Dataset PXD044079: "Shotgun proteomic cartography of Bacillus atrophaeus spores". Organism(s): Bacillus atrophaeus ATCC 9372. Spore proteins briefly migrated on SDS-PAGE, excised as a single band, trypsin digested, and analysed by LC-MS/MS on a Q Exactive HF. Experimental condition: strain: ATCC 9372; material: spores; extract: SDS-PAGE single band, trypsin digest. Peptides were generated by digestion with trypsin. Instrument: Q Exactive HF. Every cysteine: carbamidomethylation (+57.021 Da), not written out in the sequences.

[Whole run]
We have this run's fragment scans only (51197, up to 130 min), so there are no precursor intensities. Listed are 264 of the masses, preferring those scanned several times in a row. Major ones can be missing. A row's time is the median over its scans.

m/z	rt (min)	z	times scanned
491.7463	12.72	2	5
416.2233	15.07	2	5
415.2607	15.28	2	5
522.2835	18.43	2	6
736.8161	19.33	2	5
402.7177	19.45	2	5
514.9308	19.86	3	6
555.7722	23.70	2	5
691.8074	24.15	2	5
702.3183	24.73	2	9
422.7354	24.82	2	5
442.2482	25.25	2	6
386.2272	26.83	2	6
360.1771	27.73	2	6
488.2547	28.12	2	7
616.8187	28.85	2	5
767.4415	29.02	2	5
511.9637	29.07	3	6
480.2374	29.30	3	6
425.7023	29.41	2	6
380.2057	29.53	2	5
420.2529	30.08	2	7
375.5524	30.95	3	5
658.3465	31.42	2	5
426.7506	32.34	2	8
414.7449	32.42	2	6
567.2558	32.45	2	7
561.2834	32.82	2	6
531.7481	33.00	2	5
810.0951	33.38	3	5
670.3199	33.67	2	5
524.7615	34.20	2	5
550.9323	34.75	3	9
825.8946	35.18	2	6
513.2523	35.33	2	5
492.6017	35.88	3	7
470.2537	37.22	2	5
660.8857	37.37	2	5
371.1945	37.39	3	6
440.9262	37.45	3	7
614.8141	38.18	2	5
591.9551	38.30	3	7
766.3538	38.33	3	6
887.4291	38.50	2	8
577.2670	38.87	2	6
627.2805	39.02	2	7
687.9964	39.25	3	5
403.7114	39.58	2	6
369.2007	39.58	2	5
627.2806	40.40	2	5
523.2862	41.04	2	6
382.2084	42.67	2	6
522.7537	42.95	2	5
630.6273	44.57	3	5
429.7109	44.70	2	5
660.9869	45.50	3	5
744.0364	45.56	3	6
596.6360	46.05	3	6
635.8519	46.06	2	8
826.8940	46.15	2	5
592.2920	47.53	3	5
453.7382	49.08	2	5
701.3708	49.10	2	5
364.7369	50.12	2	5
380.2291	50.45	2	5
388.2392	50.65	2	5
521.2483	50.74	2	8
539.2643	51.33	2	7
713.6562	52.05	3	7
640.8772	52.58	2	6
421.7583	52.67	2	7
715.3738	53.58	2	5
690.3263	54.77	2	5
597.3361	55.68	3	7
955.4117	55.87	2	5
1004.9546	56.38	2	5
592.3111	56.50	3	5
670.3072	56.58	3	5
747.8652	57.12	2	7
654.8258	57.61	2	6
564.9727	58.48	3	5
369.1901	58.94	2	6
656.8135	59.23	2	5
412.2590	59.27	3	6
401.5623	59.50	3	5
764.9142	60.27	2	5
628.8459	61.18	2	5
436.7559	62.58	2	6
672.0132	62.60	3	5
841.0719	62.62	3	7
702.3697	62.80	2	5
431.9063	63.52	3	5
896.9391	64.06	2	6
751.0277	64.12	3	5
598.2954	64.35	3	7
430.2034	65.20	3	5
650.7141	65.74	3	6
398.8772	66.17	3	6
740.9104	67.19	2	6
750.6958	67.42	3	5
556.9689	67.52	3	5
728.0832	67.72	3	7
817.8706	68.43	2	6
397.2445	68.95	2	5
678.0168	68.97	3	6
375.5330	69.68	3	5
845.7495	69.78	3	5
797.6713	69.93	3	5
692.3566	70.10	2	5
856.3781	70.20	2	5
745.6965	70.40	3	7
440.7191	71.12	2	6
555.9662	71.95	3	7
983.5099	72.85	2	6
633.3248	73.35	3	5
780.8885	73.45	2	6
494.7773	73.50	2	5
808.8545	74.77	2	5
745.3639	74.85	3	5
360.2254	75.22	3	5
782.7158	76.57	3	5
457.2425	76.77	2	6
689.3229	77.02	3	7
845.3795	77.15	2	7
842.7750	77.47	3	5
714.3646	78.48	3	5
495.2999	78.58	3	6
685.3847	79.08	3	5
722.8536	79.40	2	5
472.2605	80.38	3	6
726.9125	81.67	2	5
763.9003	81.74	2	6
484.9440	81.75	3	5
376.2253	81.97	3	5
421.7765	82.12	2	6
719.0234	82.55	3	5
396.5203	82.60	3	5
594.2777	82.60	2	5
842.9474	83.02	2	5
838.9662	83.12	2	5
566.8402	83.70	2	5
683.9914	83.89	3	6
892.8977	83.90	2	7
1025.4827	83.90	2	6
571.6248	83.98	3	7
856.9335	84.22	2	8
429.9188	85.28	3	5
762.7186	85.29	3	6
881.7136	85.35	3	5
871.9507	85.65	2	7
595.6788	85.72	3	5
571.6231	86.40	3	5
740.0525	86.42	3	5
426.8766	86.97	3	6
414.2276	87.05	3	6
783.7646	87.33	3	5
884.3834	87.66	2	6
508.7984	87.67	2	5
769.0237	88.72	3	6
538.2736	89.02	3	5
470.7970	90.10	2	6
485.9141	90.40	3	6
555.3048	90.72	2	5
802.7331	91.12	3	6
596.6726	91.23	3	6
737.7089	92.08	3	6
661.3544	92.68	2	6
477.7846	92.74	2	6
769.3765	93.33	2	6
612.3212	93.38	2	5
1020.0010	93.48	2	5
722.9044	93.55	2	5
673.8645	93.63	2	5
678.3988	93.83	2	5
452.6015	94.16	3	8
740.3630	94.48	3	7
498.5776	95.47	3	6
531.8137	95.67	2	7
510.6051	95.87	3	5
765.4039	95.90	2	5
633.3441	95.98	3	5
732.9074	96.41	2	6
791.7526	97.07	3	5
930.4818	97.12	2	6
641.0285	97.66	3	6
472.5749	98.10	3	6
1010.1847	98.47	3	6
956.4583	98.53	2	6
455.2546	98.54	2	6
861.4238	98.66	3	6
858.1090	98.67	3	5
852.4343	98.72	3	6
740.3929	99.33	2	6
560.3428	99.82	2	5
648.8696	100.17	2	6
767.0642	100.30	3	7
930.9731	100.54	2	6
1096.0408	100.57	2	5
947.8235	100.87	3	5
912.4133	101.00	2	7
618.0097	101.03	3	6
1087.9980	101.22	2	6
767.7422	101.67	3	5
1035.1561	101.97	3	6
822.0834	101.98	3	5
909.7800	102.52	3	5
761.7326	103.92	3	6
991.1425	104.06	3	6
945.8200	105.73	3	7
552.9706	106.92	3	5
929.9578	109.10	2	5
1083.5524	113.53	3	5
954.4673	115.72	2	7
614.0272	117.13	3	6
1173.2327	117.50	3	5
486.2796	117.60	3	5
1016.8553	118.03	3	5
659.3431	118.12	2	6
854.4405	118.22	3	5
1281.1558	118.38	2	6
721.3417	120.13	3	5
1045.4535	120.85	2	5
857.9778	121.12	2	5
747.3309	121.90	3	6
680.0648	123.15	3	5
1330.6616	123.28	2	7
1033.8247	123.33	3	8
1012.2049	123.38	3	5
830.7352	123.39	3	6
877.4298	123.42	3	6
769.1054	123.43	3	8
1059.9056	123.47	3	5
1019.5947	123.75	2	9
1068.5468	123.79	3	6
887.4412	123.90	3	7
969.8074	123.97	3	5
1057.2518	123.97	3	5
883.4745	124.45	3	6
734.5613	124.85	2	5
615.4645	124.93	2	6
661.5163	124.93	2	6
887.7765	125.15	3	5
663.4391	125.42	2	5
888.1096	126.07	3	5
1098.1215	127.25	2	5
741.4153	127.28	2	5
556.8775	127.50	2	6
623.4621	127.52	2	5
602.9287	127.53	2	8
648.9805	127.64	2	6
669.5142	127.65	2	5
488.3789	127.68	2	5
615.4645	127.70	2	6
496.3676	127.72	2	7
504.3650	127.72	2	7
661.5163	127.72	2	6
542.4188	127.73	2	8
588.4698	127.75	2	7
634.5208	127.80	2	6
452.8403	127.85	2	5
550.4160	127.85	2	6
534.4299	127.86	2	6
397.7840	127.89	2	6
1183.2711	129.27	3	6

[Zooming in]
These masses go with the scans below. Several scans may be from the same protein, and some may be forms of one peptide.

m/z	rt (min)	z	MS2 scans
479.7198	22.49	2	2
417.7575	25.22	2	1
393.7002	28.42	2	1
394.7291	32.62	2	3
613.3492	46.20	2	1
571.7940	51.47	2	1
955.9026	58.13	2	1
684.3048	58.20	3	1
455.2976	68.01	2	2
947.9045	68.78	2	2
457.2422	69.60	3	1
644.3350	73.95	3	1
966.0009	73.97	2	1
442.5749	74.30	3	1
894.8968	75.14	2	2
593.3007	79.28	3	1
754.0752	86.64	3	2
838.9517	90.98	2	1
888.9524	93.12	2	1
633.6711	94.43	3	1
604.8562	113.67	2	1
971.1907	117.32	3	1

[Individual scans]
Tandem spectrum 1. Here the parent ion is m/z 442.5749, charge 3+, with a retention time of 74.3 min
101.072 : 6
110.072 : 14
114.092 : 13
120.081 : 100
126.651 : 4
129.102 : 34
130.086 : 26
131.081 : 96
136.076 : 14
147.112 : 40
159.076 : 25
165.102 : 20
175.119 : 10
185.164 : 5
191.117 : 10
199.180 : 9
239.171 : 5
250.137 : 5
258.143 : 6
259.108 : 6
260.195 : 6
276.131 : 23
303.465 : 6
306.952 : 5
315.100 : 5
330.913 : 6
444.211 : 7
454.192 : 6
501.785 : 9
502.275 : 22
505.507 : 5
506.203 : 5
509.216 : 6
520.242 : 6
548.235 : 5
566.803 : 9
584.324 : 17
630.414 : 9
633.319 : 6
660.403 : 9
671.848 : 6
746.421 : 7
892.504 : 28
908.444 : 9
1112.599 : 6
Best hit: SAFQFDKEIIK (secure)
Explained peaks:
  101.07 Imm-Q
  120.08 Imm-F
  129.10 y1-H2O
  130.09 y1-NH3
  131.08 a2
  147.11 y1
  159.08 b2
  258.14 int KE
  260.20 y2
  276.13 int FQ
  501.79 y8-H2O++
  502.28 y8-NH3++
  584.32 y9++
  630.41 y5
  892.50 y7

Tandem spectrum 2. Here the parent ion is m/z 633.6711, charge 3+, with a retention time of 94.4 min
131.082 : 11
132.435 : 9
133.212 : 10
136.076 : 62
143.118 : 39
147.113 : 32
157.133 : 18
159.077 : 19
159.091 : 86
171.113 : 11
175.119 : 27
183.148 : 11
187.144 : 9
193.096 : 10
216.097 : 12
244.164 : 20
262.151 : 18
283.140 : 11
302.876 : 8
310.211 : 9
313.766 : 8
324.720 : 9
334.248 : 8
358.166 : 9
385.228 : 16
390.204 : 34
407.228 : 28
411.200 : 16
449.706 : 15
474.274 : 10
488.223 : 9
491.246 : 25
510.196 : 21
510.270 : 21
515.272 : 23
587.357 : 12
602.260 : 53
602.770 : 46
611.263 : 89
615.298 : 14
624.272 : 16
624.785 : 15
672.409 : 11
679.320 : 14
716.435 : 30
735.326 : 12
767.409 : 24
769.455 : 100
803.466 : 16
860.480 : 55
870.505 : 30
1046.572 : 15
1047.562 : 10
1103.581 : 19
Best hit: AVGQDVMQSLTPGQQVIK (probable)
Explained peaks:
  143.12 a2
  147.11 y1
  171.11 b2
  244.16 y4++
  283.14 int PGQ
  385.23 y7++
  411.20 int PGQQ
  510.27 int PGQQV
  672.41 y6
  769.46 y7
  870.51 y8
Probable second peptide in the scan: YGWGSPLVYPK [z=2] - y3 407.23, y6 716.44, y7 803.47, y9 1046.57, y10 1103.58

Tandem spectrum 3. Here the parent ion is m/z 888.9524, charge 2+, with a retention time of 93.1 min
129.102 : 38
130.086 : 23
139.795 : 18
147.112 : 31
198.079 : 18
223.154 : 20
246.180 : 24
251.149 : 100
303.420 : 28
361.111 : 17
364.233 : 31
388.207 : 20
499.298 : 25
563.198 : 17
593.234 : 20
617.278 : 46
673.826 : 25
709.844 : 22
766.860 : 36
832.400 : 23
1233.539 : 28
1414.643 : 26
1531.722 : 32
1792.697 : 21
Best hit: LHIDHELMDELANVK (secure)
Explained peaks:
  129.10 y1-H2O
  130.09 y1-NH3
  147.11 y1
  223.15 a2
  246.18 y2
  251.15 b2
  364.23 b3
  617.28 b10++
  673.83 b11++
  832.40 y14++
  1233.54 b10
  1531.72 b13

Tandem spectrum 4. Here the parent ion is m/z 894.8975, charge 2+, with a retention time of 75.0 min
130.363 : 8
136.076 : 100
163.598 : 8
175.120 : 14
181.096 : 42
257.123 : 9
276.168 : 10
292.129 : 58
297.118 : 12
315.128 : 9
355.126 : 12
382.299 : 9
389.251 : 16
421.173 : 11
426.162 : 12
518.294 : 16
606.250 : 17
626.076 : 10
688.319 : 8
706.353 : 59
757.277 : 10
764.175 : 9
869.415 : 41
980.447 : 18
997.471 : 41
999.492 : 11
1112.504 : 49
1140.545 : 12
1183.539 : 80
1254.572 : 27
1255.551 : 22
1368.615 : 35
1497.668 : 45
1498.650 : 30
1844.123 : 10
Best hit: YQENAADQYGMELTR (secure)
Explained peaks:
  136.08 Imm-Y
  175.12 y1
  257.12 int NAA
  276.17 y2
  292.13 b2
  297.12 int ENA-H2O
  315.13 int ENA
  389.25 y3
  421.17 b3
  518.29 y4
  606.25 b5
  706.35 y6
  869.42 y7
  980.45 y8-NH3
  997.47 y8
  1112.50 y9
  1183.54 y10
  1254.57 y11
  1368.62 y12
  1497.67 y13

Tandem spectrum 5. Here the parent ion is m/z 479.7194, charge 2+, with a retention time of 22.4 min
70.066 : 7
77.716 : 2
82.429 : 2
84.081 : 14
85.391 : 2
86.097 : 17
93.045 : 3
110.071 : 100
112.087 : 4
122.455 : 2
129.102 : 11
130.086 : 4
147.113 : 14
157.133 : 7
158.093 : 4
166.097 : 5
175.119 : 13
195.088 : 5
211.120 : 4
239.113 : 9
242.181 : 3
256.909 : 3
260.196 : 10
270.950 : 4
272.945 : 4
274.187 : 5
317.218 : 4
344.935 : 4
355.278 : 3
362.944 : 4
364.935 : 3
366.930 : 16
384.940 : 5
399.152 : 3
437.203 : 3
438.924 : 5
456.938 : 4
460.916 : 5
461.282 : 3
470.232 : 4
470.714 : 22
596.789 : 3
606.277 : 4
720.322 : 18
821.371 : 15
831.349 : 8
Best hit: HTNMNWR (secure)
Explained peaks:
  110.07 Imm-H
  112.09 Imm-R-NH3
  158.09 y1-NH3
  175.12 y1
  211.12 a2
  239.11 b2
  470.71 p-H2O++
  606.28 y4
  720.32 y5
  821.37 y6

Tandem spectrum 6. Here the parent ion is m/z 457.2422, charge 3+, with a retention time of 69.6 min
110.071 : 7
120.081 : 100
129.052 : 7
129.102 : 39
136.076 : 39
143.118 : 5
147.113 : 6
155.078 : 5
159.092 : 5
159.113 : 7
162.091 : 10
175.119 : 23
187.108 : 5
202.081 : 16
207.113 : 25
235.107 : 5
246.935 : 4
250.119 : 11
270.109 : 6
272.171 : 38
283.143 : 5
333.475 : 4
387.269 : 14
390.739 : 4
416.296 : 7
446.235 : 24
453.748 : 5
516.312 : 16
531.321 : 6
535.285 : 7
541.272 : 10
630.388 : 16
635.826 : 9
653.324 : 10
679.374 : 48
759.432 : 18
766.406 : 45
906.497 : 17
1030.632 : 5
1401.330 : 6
Best hit: VSNYFEVDKLR (secure)
Explained peaks:
  120.08 Imm-F
  136.08 Imm-Y
  159.11 a2
  175.12 y1
  187.11 b2
  202.08 int SN
  283.14 b3-H2O
  416.30 y3
  453.75 y7++
  531.32 y4
  535.29 y8++
  630.39 y5
  635.83 y10++
  759.43 y6
  906.50 y7
Probable second peptide in the scan: FSYEIVR [z=2] - b2 235.11, y3 387.27, y4 516.31, y5 679.37, y6 766.41

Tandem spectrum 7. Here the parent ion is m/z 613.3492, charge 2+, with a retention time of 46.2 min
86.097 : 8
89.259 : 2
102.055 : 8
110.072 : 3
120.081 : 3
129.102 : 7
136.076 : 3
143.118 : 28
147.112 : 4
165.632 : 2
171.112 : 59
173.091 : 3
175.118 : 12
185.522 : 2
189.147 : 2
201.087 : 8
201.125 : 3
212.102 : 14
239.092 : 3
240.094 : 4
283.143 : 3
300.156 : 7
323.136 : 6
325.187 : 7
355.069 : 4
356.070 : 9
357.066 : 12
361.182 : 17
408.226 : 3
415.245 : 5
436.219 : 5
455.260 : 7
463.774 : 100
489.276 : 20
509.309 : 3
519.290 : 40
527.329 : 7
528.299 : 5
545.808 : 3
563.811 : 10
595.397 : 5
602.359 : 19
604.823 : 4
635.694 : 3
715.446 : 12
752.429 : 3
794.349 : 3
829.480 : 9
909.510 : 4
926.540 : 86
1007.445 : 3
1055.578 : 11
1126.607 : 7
Best hit: VAEPNLLKGER (secure)
Explained peaks:
  86.10 Imm-L/I
  102.06 Imm-E
  143.12 a2
  171.11 b2
  173.09 int AE-CO
  175.12 y1
  201.09 int AE
  212.10 int PN
  300.16 b3
  325.19 int PNL
  361.18 y3
  415.25 y7++
  455.26 y8-NH3++
  463.77 y8++
  489.28 y4
  519.29 y9-H2O++
  528.30 y9++
  563.81 y10++
  602.36 y5
  715.45 y6
  829.48 y7
  909.51 y8-NH3
  926.54 y8
  1055.58 y9
  1126.61 y10

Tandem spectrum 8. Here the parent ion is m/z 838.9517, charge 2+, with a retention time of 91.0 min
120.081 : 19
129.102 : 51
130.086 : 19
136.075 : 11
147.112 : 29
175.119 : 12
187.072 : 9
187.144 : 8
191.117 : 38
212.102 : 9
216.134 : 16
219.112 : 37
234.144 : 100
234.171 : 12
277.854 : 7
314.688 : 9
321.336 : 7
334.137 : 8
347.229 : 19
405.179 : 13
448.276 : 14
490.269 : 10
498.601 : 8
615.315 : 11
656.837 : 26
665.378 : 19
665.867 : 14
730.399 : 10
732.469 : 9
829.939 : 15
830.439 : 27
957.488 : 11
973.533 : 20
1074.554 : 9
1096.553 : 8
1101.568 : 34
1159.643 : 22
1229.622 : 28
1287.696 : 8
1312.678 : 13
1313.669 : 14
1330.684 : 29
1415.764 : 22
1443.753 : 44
Best hit: AFEGLADRLQQTISK (secure)
Explained peaks:
  120.08 Imm-F
  129.10 y1-H2O
  130.09 y1-NH3
  147.11 y1
  187.07 int EG
  191.12 a2
  216.13 y2-H2O
  219.11 b2
  234.14 y2
  334.14 int FEG
  347.23 y3
  405.18 b4
  448.28 y4
  615.32 b11++
  656.84 b12-H2O++
  665.38 y12++
  829.94 p-H2O++
  830.44 p-NH3++
  1101.57 b10
  1159.64 y10
  1229.62 b11
  1312.68 b12-H2O
  1330.68 b12
  1415.76 a13
  1443.75 b13

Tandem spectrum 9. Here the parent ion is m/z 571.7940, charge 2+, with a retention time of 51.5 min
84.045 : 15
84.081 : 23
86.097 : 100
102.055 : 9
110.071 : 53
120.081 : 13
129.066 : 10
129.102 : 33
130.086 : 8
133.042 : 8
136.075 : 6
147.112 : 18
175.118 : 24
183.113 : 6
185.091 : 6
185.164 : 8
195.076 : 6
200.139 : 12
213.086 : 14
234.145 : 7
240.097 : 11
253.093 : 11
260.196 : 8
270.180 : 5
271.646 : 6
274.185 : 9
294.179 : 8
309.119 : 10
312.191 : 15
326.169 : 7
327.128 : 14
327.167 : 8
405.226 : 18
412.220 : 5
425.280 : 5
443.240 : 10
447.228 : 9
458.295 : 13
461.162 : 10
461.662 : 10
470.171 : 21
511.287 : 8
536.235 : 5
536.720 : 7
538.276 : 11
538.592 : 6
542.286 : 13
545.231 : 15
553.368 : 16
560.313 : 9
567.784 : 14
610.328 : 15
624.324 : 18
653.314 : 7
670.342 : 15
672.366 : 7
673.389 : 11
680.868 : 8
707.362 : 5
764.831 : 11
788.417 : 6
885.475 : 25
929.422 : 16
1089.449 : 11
Best hit: EQPDLINASR (secure)
Explained peaks:
  84.05 Imm-E-H2O
  86.10 Imm-L/I
  102.06 a1
  175.12 y1
  240.10 b2-H2O
  326.17 int PDL
  327.17 a3
  443.24 y8++
  447.23 y4
  560.31 y5
  673.39 y6
  788.42 y7
  885.48 y8

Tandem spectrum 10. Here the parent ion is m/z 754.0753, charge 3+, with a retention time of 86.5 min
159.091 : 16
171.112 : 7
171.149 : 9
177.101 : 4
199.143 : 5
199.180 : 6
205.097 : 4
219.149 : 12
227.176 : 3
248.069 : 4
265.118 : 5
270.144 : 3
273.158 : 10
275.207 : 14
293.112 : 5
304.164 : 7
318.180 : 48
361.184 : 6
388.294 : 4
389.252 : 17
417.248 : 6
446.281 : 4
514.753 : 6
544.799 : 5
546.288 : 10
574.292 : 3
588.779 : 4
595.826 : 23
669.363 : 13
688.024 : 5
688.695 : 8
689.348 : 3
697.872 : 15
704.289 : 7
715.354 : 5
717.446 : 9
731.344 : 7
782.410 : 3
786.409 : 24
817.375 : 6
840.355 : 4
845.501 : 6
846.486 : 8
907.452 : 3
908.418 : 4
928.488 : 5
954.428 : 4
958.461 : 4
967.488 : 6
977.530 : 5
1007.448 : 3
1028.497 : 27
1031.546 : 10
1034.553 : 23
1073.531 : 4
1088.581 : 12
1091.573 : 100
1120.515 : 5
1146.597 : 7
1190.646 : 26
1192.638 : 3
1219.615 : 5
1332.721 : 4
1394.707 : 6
Best hit: VVKEELTELMGGEESKIAVAK (probable)
Explained peaks:
  171.15 a2
  199.14 b2
  544.80 y11++
  688.02 y19+++
  782.41 b7-NH3
  845.50 y8
  928.49 b8
  967.49 y18++
  1031.55 y19++
  1088.58 y11
  1219.62 y12
  1332.72 y13

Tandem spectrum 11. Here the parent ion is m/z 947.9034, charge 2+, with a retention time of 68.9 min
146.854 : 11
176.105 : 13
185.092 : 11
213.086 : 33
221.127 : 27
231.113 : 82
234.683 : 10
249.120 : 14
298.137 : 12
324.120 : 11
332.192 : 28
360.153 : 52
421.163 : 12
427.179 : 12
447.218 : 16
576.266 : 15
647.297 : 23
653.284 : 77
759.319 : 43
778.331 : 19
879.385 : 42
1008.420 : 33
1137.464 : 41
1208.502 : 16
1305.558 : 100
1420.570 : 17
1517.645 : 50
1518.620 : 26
Best hit: FTEPDPAEETMAEDGQK (secure)
Explained peaks:
  185.09 int PD-CO
  213.09 int PD
  221.13 a2
  231.11 b2-H2O
  249.12 b2
  298.14 int PAE
  332.19 y3
  360.15 b3-H2O
  427.18 int PAEE
  447.22 y4
  576.27 y5
  647.30 y6
  653.28 y12++
  759.32 y14++
  778.33 y7
  879.39 y8
  1008.42 y9
  1137.46 y10
  1208.50 y11
  1305.56 y12
  1420.57 y13
  1517.65 y14

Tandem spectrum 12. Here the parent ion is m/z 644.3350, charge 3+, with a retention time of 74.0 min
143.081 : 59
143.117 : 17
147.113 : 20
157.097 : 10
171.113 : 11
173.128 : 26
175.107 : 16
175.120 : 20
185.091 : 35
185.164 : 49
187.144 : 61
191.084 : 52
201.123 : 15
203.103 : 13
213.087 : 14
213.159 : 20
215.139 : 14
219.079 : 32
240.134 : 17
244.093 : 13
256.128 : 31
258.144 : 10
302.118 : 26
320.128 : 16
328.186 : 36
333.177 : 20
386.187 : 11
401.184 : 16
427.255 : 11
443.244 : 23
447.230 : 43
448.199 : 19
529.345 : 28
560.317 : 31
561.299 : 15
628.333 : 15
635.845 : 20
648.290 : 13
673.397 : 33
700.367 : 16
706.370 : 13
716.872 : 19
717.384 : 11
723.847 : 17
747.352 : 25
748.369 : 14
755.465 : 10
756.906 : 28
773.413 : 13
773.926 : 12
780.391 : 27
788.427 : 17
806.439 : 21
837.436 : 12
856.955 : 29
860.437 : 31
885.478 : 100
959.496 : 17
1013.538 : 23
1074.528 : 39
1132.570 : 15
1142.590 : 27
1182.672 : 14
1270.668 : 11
Compared with scan 9, the neutral mass is about 788.41 Da heavier. Shared peaks include scan 9's y1, y4, y5, y6, y7, y8 and y8++.
Best hit: SMTVLEKEQPDLINASR (secure)
Explained peaks:
  175.12 y1
  191.08 a2
  219.08 b2
  302.12 b3-H2O
  320.13 b3
  401.18 b4-H2O
  443.24 y8++
  447.23 y4
  560.32 y5
  635.85 y11++
  673.40 y6
  700.37 y12++
  756.91 y13++
  788.43 y7
  806.44 y14++
  856.96 y15++
  885.48 y8
  1013.54 y9
  1142.59 y10
  1270.67 y11
Probable second peptide in the scan: VLDVIVNEEEK [z=2] - y1 147.11, b2 213.16, b3 328.19, b4 427.26, y6 747.35, y7 860.44, y9 1074.53

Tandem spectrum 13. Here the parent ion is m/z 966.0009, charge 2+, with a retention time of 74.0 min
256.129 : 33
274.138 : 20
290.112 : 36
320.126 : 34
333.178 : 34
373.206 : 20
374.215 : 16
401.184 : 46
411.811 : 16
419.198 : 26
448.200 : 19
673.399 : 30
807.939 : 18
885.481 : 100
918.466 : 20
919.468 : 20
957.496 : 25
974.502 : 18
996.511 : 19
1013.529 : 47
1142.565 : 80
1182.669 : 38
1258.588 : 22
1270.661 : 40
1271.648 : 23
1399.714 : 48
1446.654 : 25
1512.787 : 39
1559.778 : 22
The same neutral mass as scan 12, at another charge and at about the same time. Recurring here: scan 12's b3, y6, y8, y9, y10 and y11.
Best hit: SMTVLEKEQPDLINASR (secure)
Explained peaks:
  320.13 b3
  401.18 b4-H2O
  419.20 b4
  673.40 y6
  885.48 y8
  918.47 b8
  919.47 b8 iso1
  957.50 p-NH3++
  996.51 y9-NH3
  1013.53 y9
  1142.57 y10
  1258.59 b11
  1270.66 y11
  1399.71 y12
  1512.79 y13

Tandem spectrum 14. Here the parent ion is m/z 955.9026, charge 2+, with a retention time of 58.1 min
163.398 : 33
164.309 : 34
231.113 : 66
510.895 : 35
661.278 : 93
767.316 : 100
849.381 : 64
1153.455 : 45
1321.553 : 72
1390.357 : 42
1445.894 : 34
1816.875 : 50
Against scan 11, this peptide measures about 16.00 Da heavier. Shifted by that mass, divided by the ion's charge: scan 11's y10 to 1153.46, y12 to 1321.55, y12++ to 661.28, y14++ to 767.32.
Best hit: FTEPDPAEETM(+15.99)AEDGQK (uncertain)
Explained peaks:
  231.11 b2-H2O
  661.28 y12++
  767.32 y14++
  1153.46 y10
  1321.55 y12

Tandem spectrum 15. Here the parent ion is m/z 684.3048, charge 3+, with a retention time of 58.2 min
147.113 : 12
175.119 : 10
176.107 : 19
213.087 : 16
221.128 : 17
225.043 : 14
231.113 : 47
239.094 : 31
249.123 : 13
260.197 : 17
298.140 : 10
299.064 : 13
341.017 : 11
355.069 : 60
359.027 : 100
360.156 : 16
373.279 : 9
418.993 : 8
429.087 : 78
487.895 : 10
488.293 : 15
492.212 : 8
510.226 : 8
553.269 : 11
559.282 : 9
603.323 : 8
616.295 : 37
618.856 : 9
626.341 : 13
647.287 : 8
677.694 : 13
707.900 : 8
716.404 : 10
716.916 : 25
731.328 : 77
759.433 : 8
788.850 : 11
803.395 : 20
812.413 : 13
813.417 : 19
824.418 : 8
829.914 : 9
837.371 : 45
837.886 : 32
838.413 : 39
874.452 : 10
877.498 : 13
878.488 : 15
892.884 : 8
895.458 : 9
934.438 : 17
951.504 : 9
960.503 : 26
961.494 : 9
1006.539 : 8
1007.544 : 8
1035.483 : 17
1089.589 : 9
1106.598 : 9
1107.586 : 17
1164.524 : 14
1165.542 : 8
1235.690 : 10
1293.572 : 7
Relative to scan 11, this peptide measures about 156.10 Da heavier. Recurring here: scan 11's b2. Moved by the same mass: scan 11's y3 to 488.29 (y4 here), y4 to 603.32 (y5 here), y6 to 803.40 (y7 here), y7 to 934.44 (y8 here), y8 to 1035.48 (y9 here).
Best hit: FTEPDPAEETMAEDGQKR (secure)
Explained peaks:
  175.12 y1
  221.13 a2
  231.11 b2-H2O
  249.12 b2
  298.14 int PAE
  360.16 b3-H2O
  488.29 y4
  603.32 y5
  647.29 y11++
  731.33 y13++
  788.85 y14++
  803.40 y7
  837.37 y15++
  892.88 y16-H2O++
  934.44 y8
  1035.48 y9
  1164.52 y10
  1293.57 y11
Probable second peptide in the scan: KGEVSDPVKTQFGYHIIK [z=3] - y1 147.11, y2 260.20, y3 373.28, b6 616.30, b8 812.41, y9 1106.60

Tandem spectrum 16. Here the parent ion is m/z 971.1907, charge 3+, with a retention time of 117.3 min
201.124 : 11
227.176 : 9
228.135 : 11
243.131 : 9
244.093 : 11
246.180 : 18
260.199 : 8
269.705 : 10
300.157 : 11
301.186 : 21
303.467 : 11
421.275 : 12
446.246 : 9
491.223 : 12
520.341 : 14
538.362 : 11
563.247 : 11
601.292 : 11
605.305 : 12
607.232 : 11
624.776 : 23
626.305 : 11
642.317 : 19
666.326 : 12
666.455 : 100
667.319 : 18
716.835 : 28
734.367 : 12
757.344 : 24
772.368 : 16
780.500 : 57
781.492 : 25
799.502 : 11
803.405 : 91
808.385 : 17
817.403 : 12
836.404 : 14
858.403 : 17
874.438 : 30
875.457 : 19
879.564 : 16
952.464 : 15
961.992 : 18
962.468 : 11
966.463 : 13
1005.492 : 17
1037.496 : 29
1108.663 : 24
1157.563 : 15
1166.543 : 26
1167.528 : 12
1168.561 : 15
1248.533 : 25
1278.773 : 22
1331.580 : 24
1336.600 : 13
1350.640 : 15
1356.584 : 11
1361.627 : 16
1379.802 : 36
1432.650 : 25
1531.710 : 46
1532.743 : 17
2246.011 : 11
Best hit: DREAAVDTFQDLAVTGLTQVNPPLLVK at M+1 (secure)
Explained peaks:
  201.12 int VT
  227.18 int LL
  228.14 int QV
  244.09 int QD
  246.18 y2
  624.78 b11++
  642.32 b6
  666.46 y6
  716.84 b13++
  757.34 b7
  780.50 y7
  808.39 b15-NH3++
  836.40 b16-H2O++
  858.40 b8
  879.56 y8
  952.46 b18++
  1108.66 y10
  1248.53 b11
  1278.77 y12
  1361.63 b12
  1379.80 y13
  1432.65 b13
  1531.71 b14

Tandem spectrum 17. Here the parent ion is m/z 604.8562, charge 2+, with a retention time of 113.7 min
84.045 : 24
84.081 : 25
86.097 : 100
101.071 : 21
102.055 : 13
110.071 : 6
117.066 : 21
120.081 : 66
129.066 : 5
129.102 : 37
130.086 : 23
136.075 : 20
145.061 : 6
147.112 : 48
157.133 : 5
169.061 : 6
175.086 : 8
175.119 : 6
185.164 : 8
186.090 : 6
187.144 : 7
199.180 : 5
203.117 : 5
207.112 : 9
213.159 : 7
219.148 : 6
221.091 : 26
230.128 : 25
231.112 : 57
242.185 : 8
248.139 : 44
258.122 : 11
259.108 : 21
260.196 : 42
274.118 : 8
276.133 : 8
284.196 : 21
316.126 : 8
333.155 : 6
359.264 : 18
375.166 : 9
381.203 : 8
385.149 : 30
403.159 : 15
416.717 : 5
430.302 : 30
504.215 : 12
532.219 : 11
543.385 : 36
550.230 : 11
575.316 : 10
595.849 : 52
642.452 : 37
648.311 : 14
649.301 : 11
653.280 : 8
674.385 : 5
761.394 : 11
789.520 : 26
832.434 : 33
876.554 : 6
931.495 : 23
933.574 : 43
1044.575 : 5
Best hit: QFGSFVLAVLK (secure)
Explained peaks:
  84.05 Imm-Q-NH3
  84.08 Imm-K-NH3
  86.10 Imm-L/I
  101.07 a1
  117.07 int GS-CO
  120.08 Imm-F
  129.10 y1-H2O
  130.09 y1-NH3
  145.06 int GS
  147.11 y1
  185.16 int VL-CO
  213.16 int VL
  242.19 y2-H2O
  248.14 a2
  258.12 b2-H2O
  259.11 b2-NH3
  260.20 y2
  276.13 b2
  284.20 int VLA
  316.13 b3-NH3
  333.16 b3
  359.26 y3
  403.16 b4-NH3
  430.30 y4
  543.39 y5
  550.23 b5-NH3
  595.85 p-H2O++
  642.45 y6
  648.31 b6-H2O
  649.30 b6-NH3
  761.39 b7-H2O
  789.52 y7
  832.43 b8-H2O
  876.55 y8
  931.50 b9-H2O
  933.57 y9
  1044.58 b10-H2O

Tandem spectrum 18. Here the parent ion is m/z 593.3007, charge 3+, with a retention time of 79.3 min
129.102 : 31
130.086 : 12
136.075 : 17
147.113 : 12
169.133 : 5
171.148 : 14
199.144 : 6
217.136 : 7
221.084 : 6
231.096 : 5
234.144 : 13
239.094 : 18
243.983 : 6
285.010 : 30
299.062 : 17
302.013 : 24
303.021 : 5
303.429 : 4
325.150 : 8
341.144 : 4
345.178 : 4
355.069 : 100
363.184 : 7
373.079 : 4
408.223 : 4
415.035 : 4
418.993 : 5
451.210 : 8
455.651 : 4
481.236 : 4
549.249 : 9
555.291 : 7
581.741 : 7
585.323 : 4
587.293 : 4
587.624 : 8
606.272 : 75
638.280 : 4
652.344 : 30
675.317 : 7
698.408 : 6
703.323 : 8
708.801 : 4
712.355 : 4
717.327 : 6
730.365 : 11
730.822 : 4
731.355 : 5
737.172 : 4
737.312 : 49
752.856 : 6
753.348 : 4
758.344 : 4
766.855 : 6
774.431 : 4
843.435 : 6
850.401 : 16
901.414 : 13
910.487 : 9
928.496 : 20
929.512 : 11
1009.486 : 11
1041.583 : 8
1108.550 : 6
Against scan 10, this peptide measures about 482.32 Da lighter. Shared peaks include scan 10's b2 and b8. Moved by the same mass: that scan's y8 to 363.18 (y3 here), y11 to 606.27 (y6 here), y13 to 850.40 (y8 here).
Best hit: VVKEELTELMGGEESK (secure)
Explained peaks:
  129.10 y1-H2O
  130.09 y1-NH3
  147.11 y1
  171.15 a2
  199.14 b2
  234.14 y2
  345.18 y3-H2O
  363.18 y3
  549.25 y5
  585.32 b5
  587.29 p-H2O+++
  587.62 p-NH3+++
  606.27 y6
  698.41 b6
  717.33 y13-H2O++
  737.31 y7
  850.40 y8
  910.49 b8-H2O
  928.50 b8
  1041.58 b9

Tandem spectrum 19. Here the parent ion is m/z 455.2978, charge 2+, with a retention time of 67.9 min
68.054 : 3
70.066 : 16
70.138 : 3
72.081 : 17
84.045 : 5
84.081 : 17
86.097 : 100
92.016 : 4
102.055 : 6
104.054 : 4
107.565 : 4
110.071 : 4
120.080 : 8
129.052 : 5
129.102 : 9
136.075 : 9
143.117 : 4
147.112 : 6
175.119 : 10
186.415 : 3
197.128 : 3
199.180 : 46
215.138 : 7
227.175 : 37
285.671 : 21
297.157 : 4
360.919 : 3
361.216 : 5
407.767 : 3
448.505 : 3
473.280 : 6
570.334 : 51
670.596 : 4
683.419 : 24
Best hit: IILPQAVR (secure)
Explained peaks:
  70.07 Imm-P
  72.08 Imm-V
  84.05 Imm-Q-NH3
  86.10 Imm-L/I
  175.12 y1
  199.18 a2
  227.18 b2
  285.67 y5++
  297.16 int PQA
  473.28 y4
  570.33 y5
  683.42 y6

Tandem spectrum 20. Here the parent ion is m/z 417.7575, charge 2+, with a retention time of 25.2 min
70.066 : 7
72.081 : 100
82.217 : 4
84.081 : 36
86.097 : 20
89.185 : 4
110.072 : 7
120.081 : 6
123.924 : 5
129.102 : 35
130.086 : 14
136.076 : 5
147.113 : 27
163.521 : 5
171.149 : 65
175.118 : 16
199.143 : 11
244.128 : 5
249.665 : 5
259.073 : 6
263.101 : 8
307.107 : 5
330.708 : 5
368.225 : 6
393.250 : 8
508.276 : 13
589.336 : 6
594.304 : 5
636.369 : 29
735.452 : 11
Best hit: VVKDFVK (secure)
Explained peaks:
  72.08 Imm-V
  84.08 Imm-K-NH3
  120.08 Imm-F
  129.10 y1-H2O
  130.09 y1-NH3
  147.11 y1
  171.15 a2
  199.14 b2
  244.13 int KD
  263.10 int DF
  368.23 y6++
  393.25 y3
  508.28 y4
  589.34 b5
  636.37 y5
  735.45 y6

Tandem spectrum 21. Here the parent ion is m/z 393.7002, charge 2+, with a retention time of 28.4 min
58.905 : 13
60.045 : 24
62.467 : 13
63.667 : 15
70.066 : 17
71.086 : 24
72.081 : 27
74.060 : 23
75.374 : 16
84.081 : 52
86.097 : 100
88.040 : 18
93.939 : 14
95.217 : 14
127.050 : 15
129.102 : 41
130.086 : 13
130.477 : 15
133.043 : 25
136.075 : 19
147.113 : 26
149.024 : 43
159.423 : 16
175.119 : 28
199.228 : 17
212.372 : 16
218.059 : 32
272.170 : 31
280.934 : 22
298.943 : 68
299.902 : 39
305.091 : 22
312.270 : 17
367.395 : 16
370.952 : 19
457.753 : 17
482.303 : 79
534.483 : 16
Best hit: CGSPLPR (probable)
Explained peaks:
  60.05 Imm-S
  70.07 Imm-P
  86.10 Imm-L/I
  133.04 a1
  175.12 y1
  218.06 b2
  272.17 y2
  305.09 b3
  482.30 y4

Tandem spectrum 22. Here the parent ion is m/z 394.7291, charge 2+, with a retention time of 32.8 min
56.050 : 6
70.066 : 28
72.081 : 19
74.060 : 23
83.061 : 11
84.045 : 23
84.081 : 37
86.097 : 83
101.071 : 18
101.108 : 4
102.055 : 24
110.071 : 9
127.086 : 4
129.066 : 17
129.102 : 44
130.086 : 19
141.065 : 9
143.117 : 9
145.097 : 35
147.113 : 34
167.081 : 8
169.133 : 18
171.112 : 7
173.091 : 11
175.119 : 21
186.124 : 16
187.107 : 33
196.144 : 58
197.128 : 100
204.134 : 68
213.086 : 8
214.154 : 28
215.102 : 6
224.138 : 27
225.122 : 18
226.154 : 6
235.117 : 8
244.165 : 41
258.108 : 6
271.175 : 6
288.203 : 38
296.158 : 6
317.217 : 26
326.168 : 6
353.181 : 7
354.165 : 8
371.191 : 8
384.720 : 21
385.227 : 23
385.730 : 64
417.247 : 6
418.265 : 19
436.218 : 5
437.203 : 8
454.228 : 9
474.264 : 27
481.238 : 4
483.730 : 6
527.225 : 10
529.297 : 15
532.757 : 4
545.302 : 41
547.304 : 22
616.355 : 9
Best hit: QLETLGK (secure)
Explained peaks:
  74.06 Imm-T
  84.05 Imm-E-H2O
  84.08 Imm-K-NH3
  86.10 Imm-L/I
  101.07 a1
  101.11 Imm-K
  102.06 Imm-E
  129.10 y1-H2O
  130.09 y1-NH3
  147.11 y1
  186.12 y2-H2O
  187.11 y2-NH3
  204.13 y2
  214.15 a2
  224.14 b2-H2O
  225.12 b2-NH3
  317.22 y3
  353.18 b3-H2O
  354.17 b3-NH3
  371.19 b3
  418.27 y4
  454.23 b4-H2O
  529.30 y5-H2O
  547.30 y5

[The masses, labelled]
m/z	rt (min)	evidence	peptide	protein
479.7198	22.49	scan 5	HTNMNWR	Efflux transporter (A0ABN3ZBB0)
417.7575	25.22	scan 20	VVKDFVK	ffh
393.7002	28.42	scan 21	CGSPLPR	Permease (A0ABM5M176)
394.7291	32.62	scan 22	QLETLGK	ffh
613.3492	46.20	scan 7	VAEPNLLKGER	Efflux transporter (A0ABN3ZBB0)
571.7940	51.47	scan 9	EQPDLINASR	ffh
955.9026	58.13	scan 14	FTEPDPAEETM(+15.99)AEDGQK (uncertain)	Efflux transporter (A0ABN3ZBB0), if the peptide is right
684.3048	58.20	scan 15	FTEPDPAEETMAEDGQKR	Efflux transporter (A0ABN3ZBB0)
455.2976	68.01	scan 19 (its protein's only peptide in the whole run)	IILPQAVR	ABC transporter permease (A0ABM5M4Y8) (rests on one peptide)
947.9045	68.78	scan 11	FTEPDPAEETMAEDGQK	Efflux transporter (A0ABN3ZBB0)
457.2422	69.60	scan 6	VSNYFEVDKLR	TagF (A0ABN3ZGW3)
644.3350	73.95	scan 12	SMTVLEKEQPDLINASR	ffh
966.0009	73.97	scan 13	SMTVLEKEQPDLINASR	ffh
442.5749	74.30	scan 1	SAFQFDKEIIK	TagF (A0ABN3ZGW3)
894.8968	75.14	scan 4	YQENAADQYGMELTR	Membrane metalloprotease (A0ABM5LUM2)
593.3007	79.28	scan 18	VVKEELTELMGGEESK	ffh
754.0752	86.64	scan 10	VVKEELTELMGGEESKIAVAK	ffh
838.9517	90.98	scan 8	AFEGLADRLQQTISK	ffh
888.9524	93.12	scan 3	LHIDHELMDELANVK	ffh
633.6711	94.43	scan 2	AVGQDVMQSLTPGQQVIK	ffh
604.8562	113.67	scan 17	QFGSFVLAVLK	Permease (A0ABM5M176)
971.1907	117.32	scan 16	DREAAVDTFQDLAVTGLTQVNPPLLVK at M+1	Membrane metalloprotease (A0ABM5LUM2)

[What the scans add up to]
- Scans 1 and 6: 2 peptides of TagF (BATR1942_19700, A0ABN3ZGW3). These scans cover residues 278-288 and 710-720 of its 932 residues.
- Scans 2, 3, 8, 9, 10, 12, 13, 18, 20 and 22: 9 peptides of Signal recognition particle protein (ffh, A0ABN3Z955). These scans cover residues 2-16, 48-54, 60-98, 148-154, 196-210 and 382-398 of its 446 residues.
- Scans 4 and 16: 2 peptides of Membrane metalloprotease (BATR1942_02755, A0ABM5LUM2). These scans cover residues 355-396 of its 430 residues.
- Scans 5, 7, 11 and 15: 4 peptides of Efflux transporter (BATR1942_10820, A0ABN3ZBB0). These scans cover residues 214-220 and 402-430 of its 430 residues. Scan 14 may belong here too.
- Scans 17 and 21: 2 peptides of Permease (BATR1942_14865, A0ABM5M176). These scans cover residues 19-25 and 46-56 of its 233 residues.